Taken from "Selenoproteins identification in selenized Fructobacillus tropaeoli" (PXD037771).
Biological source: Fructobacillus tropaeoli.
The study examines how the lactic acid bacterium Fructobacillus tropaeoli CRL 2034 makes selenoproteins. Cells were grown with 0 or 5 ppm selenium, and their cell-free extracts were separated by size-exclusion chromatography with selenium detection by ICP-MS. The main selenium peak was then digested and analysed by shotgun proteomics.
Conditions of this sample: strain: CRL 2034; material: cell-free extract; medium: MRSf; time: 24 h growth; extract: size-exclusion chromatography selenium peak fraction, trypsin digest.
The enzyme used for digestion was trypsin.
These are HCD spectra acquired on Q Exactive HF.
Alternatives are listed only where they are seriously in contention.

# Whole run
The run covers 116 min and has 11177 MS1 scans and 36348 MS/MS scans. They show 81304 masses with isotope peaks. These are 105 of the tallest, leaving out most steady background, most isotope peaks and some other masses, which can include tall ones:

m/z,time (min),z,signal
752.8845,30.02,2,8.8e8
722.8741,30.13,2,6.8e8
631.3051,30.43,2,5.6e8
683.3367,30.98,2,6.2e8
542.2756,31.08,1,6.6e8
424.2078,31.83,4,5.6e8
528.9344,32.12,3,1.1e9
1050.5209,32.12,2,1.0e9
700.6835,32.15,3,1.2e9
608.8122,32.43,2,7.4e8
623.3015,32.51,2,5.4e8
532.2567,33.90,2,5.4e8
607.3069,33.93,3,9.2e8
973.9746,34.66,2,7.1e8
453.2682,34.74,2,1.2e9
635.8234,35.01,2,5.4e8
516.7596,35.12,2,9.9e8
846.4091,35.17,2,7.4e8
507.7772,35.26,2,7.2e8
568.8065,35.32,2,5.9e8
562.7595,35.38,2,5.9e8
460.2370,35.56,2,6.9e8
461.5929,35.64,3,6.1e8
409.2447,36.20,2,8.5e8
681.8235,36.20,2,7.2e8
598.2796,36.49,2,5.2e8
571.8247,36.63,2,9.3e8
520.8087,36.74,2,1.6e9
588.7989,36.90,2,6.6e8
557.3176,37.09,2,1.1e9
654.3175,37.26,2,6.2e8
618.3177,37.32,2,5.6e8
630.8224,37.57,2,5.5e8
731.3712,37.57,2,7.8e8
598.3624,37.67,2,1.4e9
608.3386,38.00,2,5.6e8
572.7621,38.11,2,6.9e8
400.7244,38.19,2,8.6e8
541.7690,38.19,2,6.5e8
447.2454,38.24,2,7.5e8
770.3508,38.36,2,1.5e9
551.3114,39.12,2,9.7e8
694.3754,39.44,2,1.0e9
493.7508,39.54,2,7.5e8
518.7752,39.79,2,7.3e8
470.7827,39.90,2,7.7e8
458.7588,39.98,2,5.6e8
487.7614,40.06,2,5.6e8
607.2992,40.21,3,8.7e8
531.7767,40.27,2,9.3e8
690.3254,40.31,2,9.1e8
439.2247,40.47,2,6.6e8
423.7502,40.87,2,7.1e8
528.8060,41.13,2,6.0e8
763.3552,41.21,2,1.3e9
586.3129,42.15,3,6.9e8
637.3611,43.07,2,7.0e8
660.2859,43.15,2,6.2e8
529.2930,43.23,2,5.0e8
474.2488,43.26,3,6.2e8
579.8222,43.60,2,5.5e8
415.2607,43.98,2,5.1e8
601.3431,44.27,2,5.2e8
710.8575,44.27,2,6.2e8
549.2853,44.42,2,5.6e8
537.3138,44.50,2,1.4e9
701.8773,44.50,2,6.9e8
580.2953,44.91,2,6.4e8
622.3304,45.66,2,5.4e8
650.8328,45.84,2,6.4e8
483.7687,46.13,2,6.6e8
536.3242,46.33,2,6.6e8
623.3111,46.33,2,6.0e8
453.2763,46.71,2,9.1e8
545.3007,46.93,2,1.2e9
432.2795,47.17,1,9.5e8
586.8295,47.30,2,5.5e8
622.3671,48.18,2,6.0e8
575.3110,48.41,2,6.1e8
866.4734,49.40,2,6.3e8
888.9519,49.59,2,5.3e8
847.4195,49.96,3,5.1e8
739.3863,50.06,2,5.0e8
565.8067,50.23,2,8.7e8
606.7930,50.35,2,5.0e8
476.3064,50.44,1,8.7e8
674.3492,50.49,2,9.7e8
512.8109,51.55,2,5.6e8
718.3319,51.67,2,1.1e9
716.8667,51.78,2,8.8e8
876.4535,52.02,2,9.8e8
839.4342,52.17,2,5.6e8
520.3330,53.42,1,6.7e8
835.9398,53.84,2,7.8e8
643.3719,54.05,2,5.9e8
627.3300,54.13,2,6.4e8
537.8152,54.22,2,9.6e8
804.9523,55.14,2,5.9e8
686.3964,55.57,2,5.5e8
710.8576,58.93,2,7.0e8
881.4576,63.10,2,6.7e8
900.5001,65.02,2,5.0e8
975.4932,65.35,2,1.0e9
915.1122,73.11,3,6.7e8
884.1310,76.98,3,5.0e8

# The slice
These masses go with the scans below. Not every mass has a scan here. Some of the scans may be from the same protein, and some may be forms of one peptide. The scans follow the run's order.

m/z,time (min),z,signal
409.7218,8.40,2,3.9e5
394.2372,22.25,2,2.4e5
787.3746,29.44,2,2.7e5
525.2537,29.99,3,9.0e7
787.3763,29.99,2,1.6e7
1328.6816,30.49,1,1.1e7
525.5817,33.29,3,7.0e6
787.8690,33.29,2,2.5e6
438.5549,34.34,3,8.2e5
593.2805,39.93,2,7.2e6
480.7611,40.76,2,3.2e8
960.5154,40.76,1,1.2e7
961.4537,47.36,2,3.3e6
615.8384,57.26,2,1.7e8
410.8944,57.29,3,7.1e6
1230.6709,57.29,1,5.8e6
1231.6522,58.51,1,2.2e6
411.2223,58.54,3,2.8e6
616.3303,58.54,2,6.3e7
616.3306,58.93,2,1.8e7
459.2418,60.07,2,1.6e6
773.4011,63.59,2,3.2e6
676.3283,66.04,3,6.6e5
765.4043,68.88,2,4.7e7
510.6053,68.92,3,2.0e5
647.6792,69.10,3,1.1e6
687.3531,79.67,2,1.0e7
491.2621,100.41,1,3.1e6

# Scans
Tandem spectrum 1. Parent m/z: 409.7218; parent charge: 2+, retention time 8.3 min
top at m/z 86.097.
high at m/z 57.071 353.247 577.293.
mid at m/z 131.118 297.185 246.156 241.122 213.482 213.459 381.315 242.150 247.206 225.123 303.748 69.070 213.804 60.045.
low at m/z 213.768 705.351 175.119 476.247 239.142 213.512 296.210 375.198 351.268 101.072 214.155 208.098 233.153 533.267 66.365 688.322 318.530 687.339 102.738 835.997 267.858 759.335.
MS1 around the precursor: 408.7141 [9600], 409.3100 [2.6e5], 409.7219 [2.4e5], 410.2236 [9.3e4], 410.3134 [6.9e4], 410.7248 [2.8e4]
Annotation: 86.10 imm L/I, 101.07 imm Q, 175.12 y1, 214.16 a2, 225.12 b2-17, 242.15 b2, 246.16 y2, 375.20 y3, 476.25 y4, 577.29 y5, 687.34 y6-18, 688.32 y6-17, 705.35 y6
Putative peptide: IQTTEAR (prob. 0.99)
From: Large ribosomal subunit protein bL17 (rplQ, A0A3F3H1Z6)

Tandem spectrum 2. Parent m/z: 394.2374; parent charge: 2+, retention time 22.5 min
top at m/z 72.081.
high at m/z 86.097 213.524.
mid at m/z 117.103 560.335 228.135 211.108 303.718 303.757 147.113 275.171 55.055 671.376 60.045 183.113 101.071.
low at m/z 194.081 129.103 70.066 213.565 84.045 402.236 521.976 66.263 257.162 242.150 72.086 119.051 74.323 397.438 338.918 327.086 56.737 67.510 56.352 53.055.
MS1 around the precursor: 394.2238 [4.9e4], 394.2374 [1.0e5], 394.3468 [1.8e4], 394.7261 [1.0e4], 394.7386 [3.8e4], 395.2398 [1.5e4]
Annotation: none
Putative peptide: no peptide assigned

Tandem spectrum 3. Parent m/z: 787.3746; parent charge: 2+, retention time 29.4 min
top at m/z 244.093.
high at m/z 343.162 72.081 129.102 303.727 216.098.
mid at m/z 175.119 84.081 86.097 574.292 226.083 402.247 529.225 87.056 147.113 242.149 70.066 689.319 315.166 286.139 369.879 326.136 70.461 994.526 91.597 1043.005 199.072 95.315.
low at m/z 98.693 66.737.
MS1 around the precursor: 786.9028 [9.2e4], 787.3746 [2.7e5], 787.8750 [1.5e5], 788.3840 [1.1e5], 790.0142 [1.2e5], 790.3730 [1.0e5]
Annotation: 72.08 imm V, 84.08 imm K-17, 86.10 imm L/I, 87.06 a1, 175.12 y1, 216.10 a2, 226.08 b2-18, 244.09 b2, 286.14 VAD internal, 315.17 a3, 326.14 b3-17, 343.16 b3, 402.25 y3, 529.23 b5, 574.29 y5, 689.32 y6
Putative peptide: NEVADVKEDGDNIR (prob. 0.99)
From: Large ribosomal subunit protein bL17 (rplQ, A0A3F3H1Z6)

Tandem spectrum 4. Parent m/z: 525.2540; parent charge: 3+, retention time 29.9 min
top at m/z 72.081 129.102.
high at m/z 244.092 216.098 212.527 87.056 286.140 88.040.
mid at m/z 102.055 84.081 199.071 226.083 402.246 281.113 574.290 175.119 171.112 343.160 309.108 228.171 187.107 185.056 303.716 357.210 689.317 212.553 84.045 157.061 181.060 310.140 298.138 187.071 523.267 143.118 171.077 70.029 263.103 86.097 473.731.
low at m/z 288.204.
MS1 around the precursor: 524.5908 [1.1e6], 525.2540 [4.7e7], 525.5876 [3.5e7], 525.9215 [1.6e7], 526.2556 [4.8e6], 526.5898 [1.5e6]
Same neutral mass as scan 3, in a different charge state and at about the same time. The peaks in common include that scan's b2, b3, y1, y3, y5 and y6.
Annotation: 72.08 imm V, 84.05 imm E-18, 84.08 imm K-17, 86.10 imm L/I, 87.06 a1, 88.04 imm D, 102.06 imm E, 143.12 VA-28 internal, 171.11 VA internal, 175.12 y1, 187.07 AD internal, 216.10 a2, 226.08 b2-18, 228.17 VK internal, 244.09 b2, 286.14 VAD internal, 288.20 y2, 343.16 b3, 357.21 VKE internal, 402.25 y3, 473.73 y8^2, 523.27 y9^2, 574.29 y5, 689.32 y6
Putative peptide: NEVADVKEDGDNIR (prob. 0.99)
From: Large ribosomal subunit protein bL17 (rplQ, A0A3F3H1Z6)

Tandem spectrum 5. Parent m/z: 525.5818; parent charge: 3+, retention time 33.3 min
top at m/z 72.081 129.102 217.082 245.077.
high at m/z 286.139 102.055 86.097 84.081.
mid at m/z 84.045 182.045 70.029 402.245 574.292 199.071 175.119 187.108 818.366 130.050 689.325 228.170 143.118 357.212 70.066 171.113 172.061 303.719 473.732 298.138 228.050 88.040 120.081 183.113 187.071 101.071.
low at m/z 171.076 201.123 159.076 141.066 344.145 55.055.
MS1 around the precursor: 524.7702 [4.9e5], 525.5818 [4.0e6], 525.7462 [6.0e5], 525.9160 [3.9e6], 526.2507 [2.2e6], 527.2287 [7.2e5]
Compared with scan 4, the neutral mass is about 0.98 Da heavier. The peaks in common include scan 4's y1, y3, y5, y6 and y8^2. Moved by the same mass: that scan's b2 to 245.08, b3 to 344.15.
Annotation: 72.08 imm V, 84.05 imm E-18, 84.08 imm K-17, 86.10 imm L/I, 88.04 a1, 102.06 imm E, 143.12 VA-28 internal, 159.08 AD-28 internal, 171.11 VA internal, 175.12 y1, 187.07 AD internal, 217.08 a2, 228.05 b2-17, 228.17 VK internal, 245.08 b2, 286.14 VAD internal, 344.15 b3, 357.21 VKE internal, 402.25 y3, 473.73 y8^2, 574.29 y5, 689.33 y6, 818.37 y7
Putative peptide: N[Deamidated]EVADVKEDGDNIR (prob. 0.95)
From: Large ribosomal subunit protein bL17 (rplQ, A0A3F3H1Z6)

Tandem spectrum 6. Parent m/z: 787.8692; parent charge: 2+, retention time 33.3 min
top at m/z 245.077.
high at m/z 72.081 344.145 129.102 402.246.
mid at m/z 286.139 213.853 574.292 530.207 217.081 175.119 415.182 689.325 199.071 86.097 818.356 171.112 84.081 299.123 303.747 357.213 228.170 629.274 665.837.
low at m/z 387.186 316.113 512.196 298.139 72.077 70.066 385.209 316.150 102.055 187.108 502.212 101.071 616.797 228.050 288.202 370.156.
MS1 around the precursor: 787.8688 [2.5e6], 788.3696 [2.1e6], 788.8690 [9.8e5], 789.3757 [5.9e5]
The same neutral mass as scan 5, in a different charge state and at about the same time. Recurring here: that scan's b2, b3, y1, y3, y5, y6 and y7.
Annotation: 72.08 imm V, 84.08 imm K-17, 86.10 imm L/I, 102.06 imm E, 171.11 VA internal, 175.12 y1, 217.08 a2, 228.05 b2-17, 228.17 VK internal, 245.08 b2, 286.14 VAD internal, 288.20 y2, 316.15 a3, 344.15 b3, 357.21 VKE internal, 385.21 VADV internal, 387.19 a4, 402.25 y3, 415.18 b4, 502.21 a5, 512.20 b5-18, 530.21 b5, 574.29 y5, 629.27 b6, 665.84 y12^2, 689.33 y6, 818.36 y7
Putative peptide: N[Deamidated]EVADVKEDGDNIR (prob. 0.98)
From: Large ribosomal subunit protein bL17 (rplQ, A0A3F3H1Z6)

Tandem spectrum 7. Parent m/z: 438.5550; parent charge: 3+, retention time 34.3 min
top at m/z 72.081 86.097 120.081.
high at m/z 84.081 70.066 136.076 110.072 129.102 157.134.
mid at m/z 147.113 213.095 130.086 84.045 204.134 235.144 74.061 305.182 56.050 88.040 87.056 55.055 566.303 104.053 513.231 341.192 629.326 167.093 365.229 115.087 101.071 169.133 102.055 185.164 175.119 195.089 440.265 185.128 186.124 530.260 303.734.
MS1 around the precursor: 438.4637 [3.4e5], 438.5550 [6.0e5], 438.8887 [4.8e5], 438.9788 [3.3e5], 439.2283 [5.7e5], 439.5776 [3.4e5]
Annotation: 74.06 y1^2, 84.05 imm E-18, 84.08 imm K-17, 87.06 imm N, 102.06 imm E, 120.08 imm F, 129.10 y1-18, 130.09 y1-17, 147.11 y1, 186.12 y2-18, 204.13 y2, 305.18 y3, 513.23 b5-17, 530.26 b5, 566.30 y5
Putative peptide: KSAENFANFTGK (prob. 0.90)
From: Single-stranded DNA-binding protein (FTRO_0080390, A0A3F3HB37)

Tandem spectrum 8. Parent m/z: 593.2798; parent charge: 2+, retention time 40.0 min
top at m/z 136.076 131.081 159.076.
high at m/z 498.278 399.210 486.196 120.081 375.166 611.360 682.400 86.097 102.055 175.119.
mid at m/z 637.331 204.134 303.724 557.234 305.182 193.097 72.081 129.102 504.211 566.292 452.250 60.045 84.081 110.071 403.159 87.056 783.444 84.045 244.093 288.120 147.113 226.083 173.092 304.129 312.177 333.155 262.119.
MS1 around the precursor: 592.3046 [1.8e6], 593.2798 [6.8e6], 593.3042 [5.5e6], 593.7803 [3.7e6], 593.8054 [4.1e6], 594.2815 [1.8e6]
Against scan 7, this peptide measures about 128.10 Da lighter. The peaks in common include that scan's y1, y2, y3 and y5.
Annotation: 60.05 a1, 84.05 imm E-18, 84.08 imm K-17, 87.06 imm N, 102.06 imm E, 120.08 imm F, 129.10 y1-18, 131.08 a2, 147.11 y1, 159.08 b2, 204.13 y2, 288.12 b3, 305.18 y3, 333.16 NFA internal, 452.25 y4, 566.29 y5, 637.33 y6
Putative peptide: SAENFANFTGK (prob. 0.99)
From: Single-stranded DNA-binding protein (FTRO_0080390, A0A3F3HB37)

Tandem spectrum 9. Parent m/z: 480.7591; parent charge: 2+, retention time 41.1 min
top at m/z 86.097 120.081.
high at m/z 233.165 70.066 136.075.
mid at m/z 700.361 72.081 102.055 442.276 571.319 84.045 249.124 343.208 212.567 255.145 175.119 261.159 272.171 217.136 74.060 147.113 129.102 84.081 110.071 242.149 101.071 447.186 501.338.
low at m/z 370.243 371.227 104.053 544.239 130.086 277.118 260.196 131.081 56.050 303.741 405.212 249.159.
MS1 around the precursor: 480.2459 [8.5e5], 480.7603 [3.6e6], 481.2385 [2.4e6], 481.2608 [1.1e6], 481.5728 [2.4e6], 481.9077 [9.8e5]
Annotation: 70.07 imm P, 72.08 imm V, 84.05 imm E-18, 86.10 imm L/I, 102.06 imm E, 120.08 imm F, 175.12 y1, 233.17 a2, 249.12 FE-28 internal, 255.15 y2-17, 261.16 b2, 272.17 y2, 277.12 FE internal, 343.21 y3, 442.28 y4, 571.32 y5, 700.36 y6
Putative peptide: LFEEVAPR (prob. 0.99)
From: Large ribosomal subunit protein bL17 (rplQ, A0A3F3H1Z6)

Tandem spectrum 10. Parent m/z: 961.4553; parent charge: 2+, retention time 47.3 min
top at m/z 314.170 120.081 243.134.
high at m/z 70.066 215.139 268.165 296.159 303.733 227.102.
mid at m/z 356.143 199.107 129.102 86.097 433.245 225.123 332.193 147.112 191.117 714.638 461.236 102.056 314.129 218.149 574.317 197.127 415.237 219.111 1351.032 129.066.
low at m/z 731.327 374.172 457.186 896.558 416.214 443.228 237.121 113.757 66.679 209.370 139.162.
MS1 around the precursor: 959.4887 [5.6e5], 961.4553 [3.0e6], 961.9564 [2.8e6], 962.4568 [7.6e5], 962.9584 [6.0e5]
Annotation: 70.07 imm P, 86.10 imm L/I, 102.06 a1, 120.08 imm F, 129.10 y1-18, 147.11 y1, 191.12 AF-28 internal, 199.11 PE-28 internal, 215.14 a2, 218.15 y2, 219.11 AF internal, 225.12 b2-18, 227.10 PE internal, 243.13 b2, 296.16 b3-18, 314.17 b3, 332.19 y3, 356.14 PEE internal, 374.17 FPE internal, 433.25 a4, 443.23 b4-18, 461.24 b4, 574.32 y5, 731.33 y13^2
Putative peptide: ELAFPEETTDSQLENAK (prob. 0.90)
From: All-alpha NTP-PPase family (RdgB) (R53137_KAKDMLNK_00600, A0ABN9YSV9)

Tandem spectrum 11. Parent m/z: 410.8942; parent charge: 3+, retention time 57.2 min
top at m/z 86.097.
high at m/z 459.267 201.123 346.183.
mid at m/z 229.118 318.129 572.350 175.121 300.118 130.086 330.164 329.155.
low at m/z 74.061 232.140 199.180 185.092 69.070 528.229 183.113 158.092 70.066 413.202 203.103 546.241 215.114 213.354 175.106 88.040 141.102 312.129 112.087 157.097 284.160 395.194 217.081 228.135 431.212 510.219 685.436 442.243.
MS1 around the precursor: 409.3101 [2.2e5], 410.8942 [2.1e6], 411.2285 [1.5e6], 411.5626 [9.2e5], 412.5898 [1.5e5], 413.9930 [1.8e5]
Annotation: 74.06 imm T, 86.10 imm L/I, 88.04 a1, 112.09 imm R-17, 158.09 y1-17, 175.11 TT-28 internal, 175.12 y1, 185.09 TT-18 internal, 201.12 a2, 203.10 TT internal, 215.11 y2-17, 217.08 TD internal, 228.14 IN internal, 229.12 b2, 232.14 y2, 300.12 TTD-18 internal, 318.13 TTD internal, 329.16 y3-17, 330.16 b3, 346.18 y3, 413.20 b4-18, 431.21 b4, 442.24 y4-17, 459.27 y4, 528.23 b5-18, 546.24 b5, 572.35 y5, 685.44 y6
Putative peptide: DLTTDLLINGR (prob. 0.99)
From: Large ribosomal subunit protein bL17 (rplQ, A0A3F3H1Z6)

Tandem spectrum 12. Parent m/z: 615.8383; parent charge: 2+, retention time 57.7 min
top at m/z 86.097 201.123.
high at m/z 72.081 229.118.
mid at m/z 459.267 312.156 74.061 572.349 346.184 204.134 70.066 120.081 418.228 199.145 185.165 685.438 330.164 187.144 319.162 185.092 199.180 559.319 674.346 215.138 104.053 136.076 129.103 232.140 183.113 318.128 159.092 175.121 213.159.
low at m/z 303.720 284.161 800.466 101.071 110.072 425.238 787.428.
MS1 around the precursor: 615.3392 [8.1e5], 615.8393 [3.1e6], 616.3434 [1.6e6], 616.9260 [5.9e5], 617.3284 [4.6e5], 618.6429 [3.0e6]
The same neutral mass as scan 11, at another charge and at about the same time. Shared peaks include that scan's b2, b3, y1, y2, y3, y4, y5 and y6.
Annotation: 74.06 imm T, 86.10 imm L/I, 175.12 y1, 187.14 LT-28 internal, 201.12 a2, 215.14 LT internal, 229.12 b2, 232.14 y2, 312.16 b3-18, 318.13 TTD internal, 330.16 b3, 346.18 y3, 459.27 y4, 572.35 y5, 685.44 y6, 800.47 y7
Putative peptide: DLTTDLLINGR (prob. 0.99)
From: Large ribosomal subunit protein bL17 (rplQ, A0A3F3H1Z6)

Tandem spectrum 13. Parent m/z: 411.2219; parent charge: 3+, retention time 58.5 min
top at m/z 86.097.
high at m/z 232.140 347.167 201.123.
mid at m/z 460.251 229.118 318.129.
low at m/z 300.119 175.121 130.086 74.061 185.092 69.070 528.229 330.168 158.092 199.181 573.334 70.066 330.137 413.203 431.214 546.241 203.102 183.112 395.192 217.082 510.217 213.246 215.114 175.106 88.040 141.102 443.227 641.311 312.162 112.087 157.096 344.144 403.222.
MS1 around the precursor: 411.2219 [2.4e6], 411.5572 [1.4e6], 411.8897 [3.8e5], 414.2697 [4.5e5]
Compared with scan 12, the neutral mass is about 0.98 Da heavier. Recurring here: that scan's b2, b3, y1 and y2. Shifted by that mass: that scan's y3 to 347.17, y4 to 460.25, y5 to 573.33.
Annotation: 74.06 imm T, 86.10 imm L/I, 88.04 a1, 112.09 imm R-17, 158.09 y1-17, 175.11 TT-28 internal, 175.12 y1, 185.09 TT-18 internal, 201.12 a2, 203.10 TT internal, 215.11 y2-17, 217.08 TD internal, 229.12 b2, 232.14 y2, 300.12 TTD-18 internal, 318.13 TTD internal, 330.14 y3-17, 330.17 b3, 347.17 y3, 413.20 b4-18, 431.21 b4, 443.23 y4-17, 460.25 y4, 528.23 b5-18, 546.24 b5, 573.33 y5, 641.31 b6-18
Putative peptide: DLTTDLLIN[Deamidated]GR (prob. 0.99)
From: Large ribosomal subunit protein bL17 (rplQ, A0A3F3H1Z6)

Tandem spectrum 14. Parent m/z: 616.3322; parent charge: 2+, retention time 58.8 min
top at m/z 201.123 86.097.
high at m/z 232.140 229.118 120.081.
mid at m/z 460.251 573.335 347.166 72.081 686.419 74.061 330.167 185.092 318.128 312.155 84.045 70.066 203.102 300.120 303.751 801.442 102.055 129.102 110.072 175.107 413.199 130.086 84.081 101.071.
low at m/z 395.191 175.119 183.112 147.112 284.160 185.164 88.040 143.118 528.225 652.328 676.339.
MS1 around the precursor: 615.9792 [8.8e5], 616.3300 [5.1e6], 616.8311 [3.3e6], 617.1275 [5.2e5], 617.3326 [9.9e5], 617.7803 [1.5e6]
The same neutral mass as scan 13, at another charge and at about the same time. The peaks in common include scan 13's b2, b3, y1, y2, y3, y4 and y5.
Annotation: 74.06 imm T, 86.10 imm L/I, 88.04 a1, 175.11 TT-28 internal, 175.12 y1, 185.09 TT-18 internal, 201.12 a2, 203.10 TT internal, 229.12 b2, 232.14 y2, 300.12 TTD-18 internal, 312.16 b3-18, 318.13 TTD internal, 330.17 b3, 347.17 y3, 413.20 b4-18, 460.25 y4, 528.23 b5-18, 573.34 y5, 686.42 y6, 801.44 y7
Putative peptide: DLTTDLLIN[Deamidated]GR (prob. 0.99)
From: Large ribosomal subunit protein bL17 (rplQ, A0A3F3H1Z6)

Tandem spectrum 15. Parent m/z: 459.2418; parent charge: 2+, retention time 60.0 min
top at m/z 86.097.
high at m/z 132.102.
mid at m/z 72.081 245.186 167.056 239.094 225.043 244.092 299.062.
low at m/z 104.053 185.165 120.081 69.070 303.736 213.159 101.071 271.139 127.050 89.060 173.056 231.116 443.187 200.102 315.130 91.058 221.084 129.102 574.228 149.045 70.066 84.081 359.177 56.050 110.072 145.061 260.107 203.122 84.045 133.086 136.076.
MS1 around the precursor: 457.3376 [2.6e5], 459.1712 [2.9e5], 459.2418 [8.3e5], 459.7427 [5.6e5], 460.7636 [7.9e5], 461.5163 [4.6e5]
Annotation: 72.08 imm V, 84.05 imm Q-17, 86.10 imm L/I, 101.07 imm Q, 104.05 imm M, 132.10 y1, 145.06 a2, 173.06 b2, 185.17 VI-28 internal, 200.10 AQ internal, 203.12 MV-28 internal, 213.16 VI internal, 231.12 MV internal, 244.09 b3, 245.19 y2, 260.11 QM internal, 271.14 AAQ internal, 315.13 b4, 359.18 QMV internal, 443.19 b5, 574.23 b6
Putative peptide: GDAAQMVIL (prob. 0.99)
From: Large ribosomal subunit protein bL17 (rplQ, A0A3F3H1Z6)

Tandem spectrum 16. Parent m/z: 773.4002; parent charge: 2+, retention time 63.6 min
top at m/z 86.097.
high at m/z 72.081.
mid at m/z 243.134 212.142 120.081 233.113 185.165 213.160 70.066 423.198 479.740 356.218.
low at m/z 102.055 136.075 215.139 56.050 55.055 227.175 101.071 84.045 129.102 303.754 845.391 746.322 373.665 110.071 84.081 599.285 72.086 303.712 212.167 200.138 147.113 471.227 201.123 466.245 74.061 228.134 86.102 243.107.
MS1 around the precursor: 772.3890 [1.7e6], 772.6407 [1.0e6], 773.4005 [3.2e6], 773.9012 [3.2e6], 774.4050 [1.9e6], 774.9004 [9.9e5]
Annotation: 72.08 imm V, 84.05 imm E-18, 86.10 imm L/I, 101.07 imm Q, 102.06 imm E, 185.17 VI-28 internal, 213.16 VI internal, 215.14 LE-28 internal, 227.18 IL internal, 233.11 y2, 243.13 LE internal, 356.22 ILE internal, 373.67 b7^2, 423.20 b8^2, 471.23 b5, 479.74 b9^2, 599.29 b6, 746.32 b7, 845.39 b8
Putative peptide: RGDAAQM[Oxidation]VILELVD (prob. 0.90)
From: Large ribosomal subunit protein bL17 (rplQ, A0A3F3H1Z6)

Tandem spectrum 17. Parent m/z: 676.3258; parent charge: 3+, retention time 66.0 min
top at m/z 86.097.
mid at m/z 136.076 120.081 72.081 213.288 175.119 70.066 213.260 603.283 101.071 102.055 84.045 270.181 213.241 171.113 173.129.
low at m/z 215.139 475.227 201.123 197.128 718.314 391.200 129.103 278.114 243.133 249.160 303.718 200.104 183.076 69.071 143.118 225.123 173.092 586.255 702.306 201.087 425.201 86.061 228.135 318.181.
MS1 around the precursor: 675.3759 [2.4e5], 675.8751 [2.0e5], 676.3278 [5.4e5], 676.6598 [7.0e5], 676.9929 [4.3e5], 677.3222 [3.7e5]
Annotation: 84.05 imm E-18, 86.10 imm L/I, 101.07 imm Q, 102.06 a1, 136.08 imm Y, 173.09 a2, 173.13 LS-28 internal, 175.12 y1, 183.08 b2-18, 201.09 b2, 201.12 LS internal, 215.14 EI-28 internal, 225.12 EI-18 internal, 228.14 IN internal, 243.13 EI internal, 278.11 NY internal, 391.20 INY internal, 425.20 b4-18, 475.23 y4, 586.26 y5-17, 603.28 y5, 702.31 b6-18, 718.31 y6
Putative peptide: EAEINYILSLYDQGQDR (prob. 0.75); else anything else (prob. 0.25)
From: All-alpha NTP-PPase family (RdgB) (R53137_KAKDMLNK_00600, A0ABN9YSV9), if the peptide is right

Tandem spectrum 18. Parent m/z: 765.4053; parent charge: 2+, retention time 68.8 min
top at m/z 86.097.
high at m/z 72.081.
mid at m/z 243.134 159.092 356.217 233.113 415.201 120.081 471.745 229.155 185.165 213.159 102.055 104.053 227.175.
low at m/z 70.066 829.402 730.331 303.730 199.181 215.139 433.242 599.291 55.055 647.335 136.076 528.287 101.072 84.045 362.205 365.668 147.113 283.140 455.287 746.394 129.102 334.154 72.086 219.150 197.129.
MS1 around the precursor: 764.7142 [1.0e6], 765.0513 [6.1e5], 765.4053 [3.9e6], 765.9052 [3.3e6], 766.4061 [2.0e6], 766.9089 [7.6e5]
Compared with scan 16, this peptide measures about 15.99 Da lighter. Recurring here: that scan's b6 and y2. Moved by the same mass, divided by the ion's charge: that scan's b7 to 730.33, b7^2 to 365.67, b8 to 829.40, b8^2 to 415.20, b9^2 to 471.75.
Annotation: 72.08 imm V, 84.05 imm E-18, 86.10 imm L/I, 101.07 imm Q, 102.06 imm E, 104.05 imm M, 185.17 VI-28 internal, 199.18 IL-28 internal, 213.16 VI internal, 215.14 LE-28 internal, 227.18 IL internal, 233.11 y2, 243.13 LE internal, 356.22 ILE internal, 365.67 b7^2, 415.20 b8^2, 455.29 VILE internal, 471.75 b9^2, 528.29 b10^2, 599.29 b6, 730.33 b7, 829.40 b8
Putative peptide: RGDAAQMVILELVD (prob. 0.90)
From: Large ribosomal subunit protein bL17 (rplQ, A0A3F3H1Z6)

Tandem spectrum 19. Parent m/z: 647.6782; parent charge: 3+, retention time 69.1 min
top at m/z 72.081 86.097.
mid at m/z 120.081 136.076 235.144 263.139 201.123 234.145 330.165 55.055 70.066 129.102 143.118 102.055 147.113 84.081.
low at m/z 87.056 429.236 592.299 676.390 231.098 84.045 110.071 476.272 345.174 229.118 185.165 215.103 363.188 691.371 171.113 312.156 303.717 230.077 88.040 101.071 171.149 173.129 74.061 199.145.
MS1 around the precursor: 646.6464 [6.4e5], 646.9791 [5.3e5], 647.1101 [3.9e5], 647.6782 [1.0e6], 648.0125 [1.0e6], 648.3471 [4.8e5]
Annotation: 72.08 imm V, 74.06 y1^2, 84.05 imm E-18, 84.08 imm K-17, 86.10 imm L/I, 87.06 imm N, 88.04 imm D, 102.06 imm E, 120.08 imm F, 129.10 y1-18, 136.08 imm Y, 147.11 y1, 171.15 VV-28 internal, 173.13 VT-28 internal, 199.15 VV internal, 201.12 VT internal, 215.10 VD internal, 229.12 EV internal, 230.08 DN internal, 231.10 TE internal, 234.15 y2, 235.14 a2, 263.14 b2, 312.16 VTE-18 internal, 330.17 VTE internal, 345.17 y3-18, 363.19 y3, 429.24 VTEV internal, 476.27 y4, 592.30 b5, 676.39 y6, 691.37 b6
Putative peptide: VYVTEVVVDNFSLLESK (prob. 0.99)
From: Single-stranded DNA-binding protein (FTRO_0080390, A0A3F3HB37)

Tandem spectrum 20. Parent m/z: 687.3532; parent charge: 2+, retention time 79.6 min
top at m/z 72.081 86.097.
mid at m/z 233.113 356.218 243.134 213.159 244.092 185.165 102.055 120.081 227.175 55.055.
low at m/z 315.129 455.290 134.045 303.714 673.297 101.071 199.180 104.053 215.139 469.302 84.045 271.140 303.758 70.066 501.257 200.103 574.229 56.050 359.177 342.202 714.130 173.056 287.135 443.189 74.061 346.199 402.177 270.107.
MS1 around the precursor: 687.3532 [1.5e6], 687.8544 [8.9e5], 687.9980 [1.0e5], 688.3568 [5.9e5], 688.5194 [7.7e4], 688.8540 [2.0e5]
Compared with scan 18, this peptide measures about 156.10 Da lighter. Shared peaks include scan 18's y2. Shifted by that mass: scan 18's b6 to 443.19 (b5 here), b7 to 574.23 (b6 here), b8 to 673.30 (b7 here).
Annotation: 72.08 imm V, 84.05 imm E-18, 86.10 imm L/I, 101.07 imm Q, 102.06 imm E, 104.05 imm M, 134.05 y1, 173.06 b2, 185.17 VI-28 internal, 199.18 IL-28 internal, 200.10 AQ internal, 213.16 VI internal, 215.14 LE-28 internal, 227.18 IL internal, 233.11 y2, 243.13 LE internal, 244.09 b3, 271.14 AAQ internal, 287.14 a4, 315.13 b4, 342.20 ELV internal, 346.20 y3, 356.22 ILE internal, 359.18 QMV internal, 402.18 AAQM internal, 443.19 b5, 469.30 ILEL internal, 574.23 b6, 673.30 b7
Putative peptide: GDAAQMVILELVD (prob. 0.99)
From: Large ribosomal subunit protein bL17 (rplQ, A0A3F3H1Z6)

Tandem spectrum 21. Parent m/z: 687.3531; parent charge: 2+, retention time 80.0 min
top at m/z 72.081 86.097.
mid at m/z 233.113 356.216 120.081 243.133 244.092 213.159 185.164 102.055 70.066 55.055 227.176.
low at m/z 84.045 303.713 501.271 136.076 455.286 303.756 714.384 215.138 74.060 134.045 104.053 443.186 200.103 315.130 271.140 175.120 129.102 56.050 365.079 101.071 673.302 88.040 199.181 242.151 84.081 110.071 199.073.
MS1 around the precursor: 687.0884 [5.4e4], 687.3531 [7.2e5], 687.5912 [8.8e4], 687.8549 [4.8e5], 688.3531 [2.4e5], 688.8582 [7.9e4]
Same precursor as scan 20 and at about the same time. The peaks in common include that scan's b3, b4, b5, b7, y1 and y2.
Annotation: 72.08 imm V, 84.05 imm E-18, 86.10 imm L/I, 88.04 imm D, 101.07 imm Q, 102.06 imm E, 104.05 imm M, 134.05 y1, 185.16 VI-28 internal, 199.18 IL-28 internal, 200.10 AQ internal, 213.16 VI internal, 215.14 LE-28 internal, 227.18 IL internal, 233.11 y2, 243.13 LE internal, 244.09 b3, 271.14 AAQ internal, 315.13 b4, 356.22 ILE internal, 443.19 b5, 455.29 VILE internal, 673.30 b7
Putative peptide: GDAAQMVILELVD (prob. 0.99)
From: Large ribosomal subunit protein bL17 (rplQ, A0A3F3H1Z6)

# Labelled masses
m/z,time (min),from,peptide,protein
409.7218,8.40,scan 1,IQTTEAR,rplQ
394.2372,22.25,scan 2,unassigned,-
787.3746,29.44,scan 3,NEVADVKEDGDNIR,rplQ
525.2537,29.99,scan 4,NEVADVKEDGDNIR,rplQ
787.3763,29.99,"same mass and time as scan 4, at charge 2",NEVADVKEDGDNIR,rplQ
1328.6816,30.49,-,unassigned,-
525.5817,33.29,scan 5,N[Deamidated]EVADVKEDGDNIR,rplQ
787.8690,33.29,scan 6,N[Deamidated]EVADVKEDGDNIR,rplQ
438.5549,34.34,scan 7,KSAENFANFTGK,Single-stranded DNA-binding protein (A0A3F3HB37)
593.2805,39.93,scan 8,SAENFANFTGK,Single-stranded DNA-binding protein (A0A3F3HB37)
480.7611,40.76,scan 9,LFEEVAPR,rplQ
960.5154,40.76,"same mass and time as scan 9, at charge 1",LFEEVAPR,rplQ
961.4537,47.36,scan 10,ELAFPEETTDSQLENAK,All-alpha NTP-PPase family (RdgB) (A0ABN9YSV9)
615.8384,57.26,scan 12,DLTTDLLINGR,rplQ
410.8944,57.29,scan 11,DLTTDLLINGR,rplQ
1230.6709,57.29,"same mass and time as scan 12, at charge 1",DLTTDLLINGR,rplQ
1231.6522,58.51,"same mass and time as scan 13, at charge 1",DLTTDLLIN[Deamidated]GR,rplQ
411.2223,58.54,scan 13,DLTTDLLIN[Deamidated]GR,rplQ
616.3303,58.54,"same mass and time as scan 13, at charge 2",DLTTDLLIN[Deamidated]GR,rplQ
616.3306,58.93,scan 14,DLTTDLLIN[Deamidated]GR,rplQ
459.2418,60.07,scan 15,GDAAQMVIL,rplQ
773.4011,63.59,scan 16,RGDAAQM[Oxidation]VILELVD,rplQ
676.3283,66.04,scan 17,EAEINYILSLYDQGQDR (uncertain),"All-alpha NTP-PPase family (RdgB) (A0ABN9YSV9), if the peptide is right"
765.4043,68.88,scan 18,RGDAAQMVILELVD,rplQ
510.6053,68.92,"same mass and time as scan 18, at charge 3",RGDAAQMVILELVD,rplQ
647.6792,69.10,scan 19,VYVTEVVVDNFSLLESK,Single-stranded DNA-binding protein (A0A3F3HB37)
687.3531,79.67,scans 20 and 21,GDAAQMVILELVD,rplQ
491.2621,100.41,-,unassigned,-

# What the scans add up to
- Scans 1, 3, 4, 5, 6, 9, 11, 12, 13, 14, 15, 16, 18, 20 and 21: 7 peptides of Large ribosomal subunit protein bL17 (rplQ, A0A3F3H1Z6). These scans cover residues 19-36, 68-81, 89-96 and 114-127 of its 127 residues.
- Scans 7, 8 and 19: 3 peptides of Single-stranded DNA-binding protein (FTRO_0080390, A0A3F3HB37). These scans cover residues 56-67 and 90-106 of its 174 residues.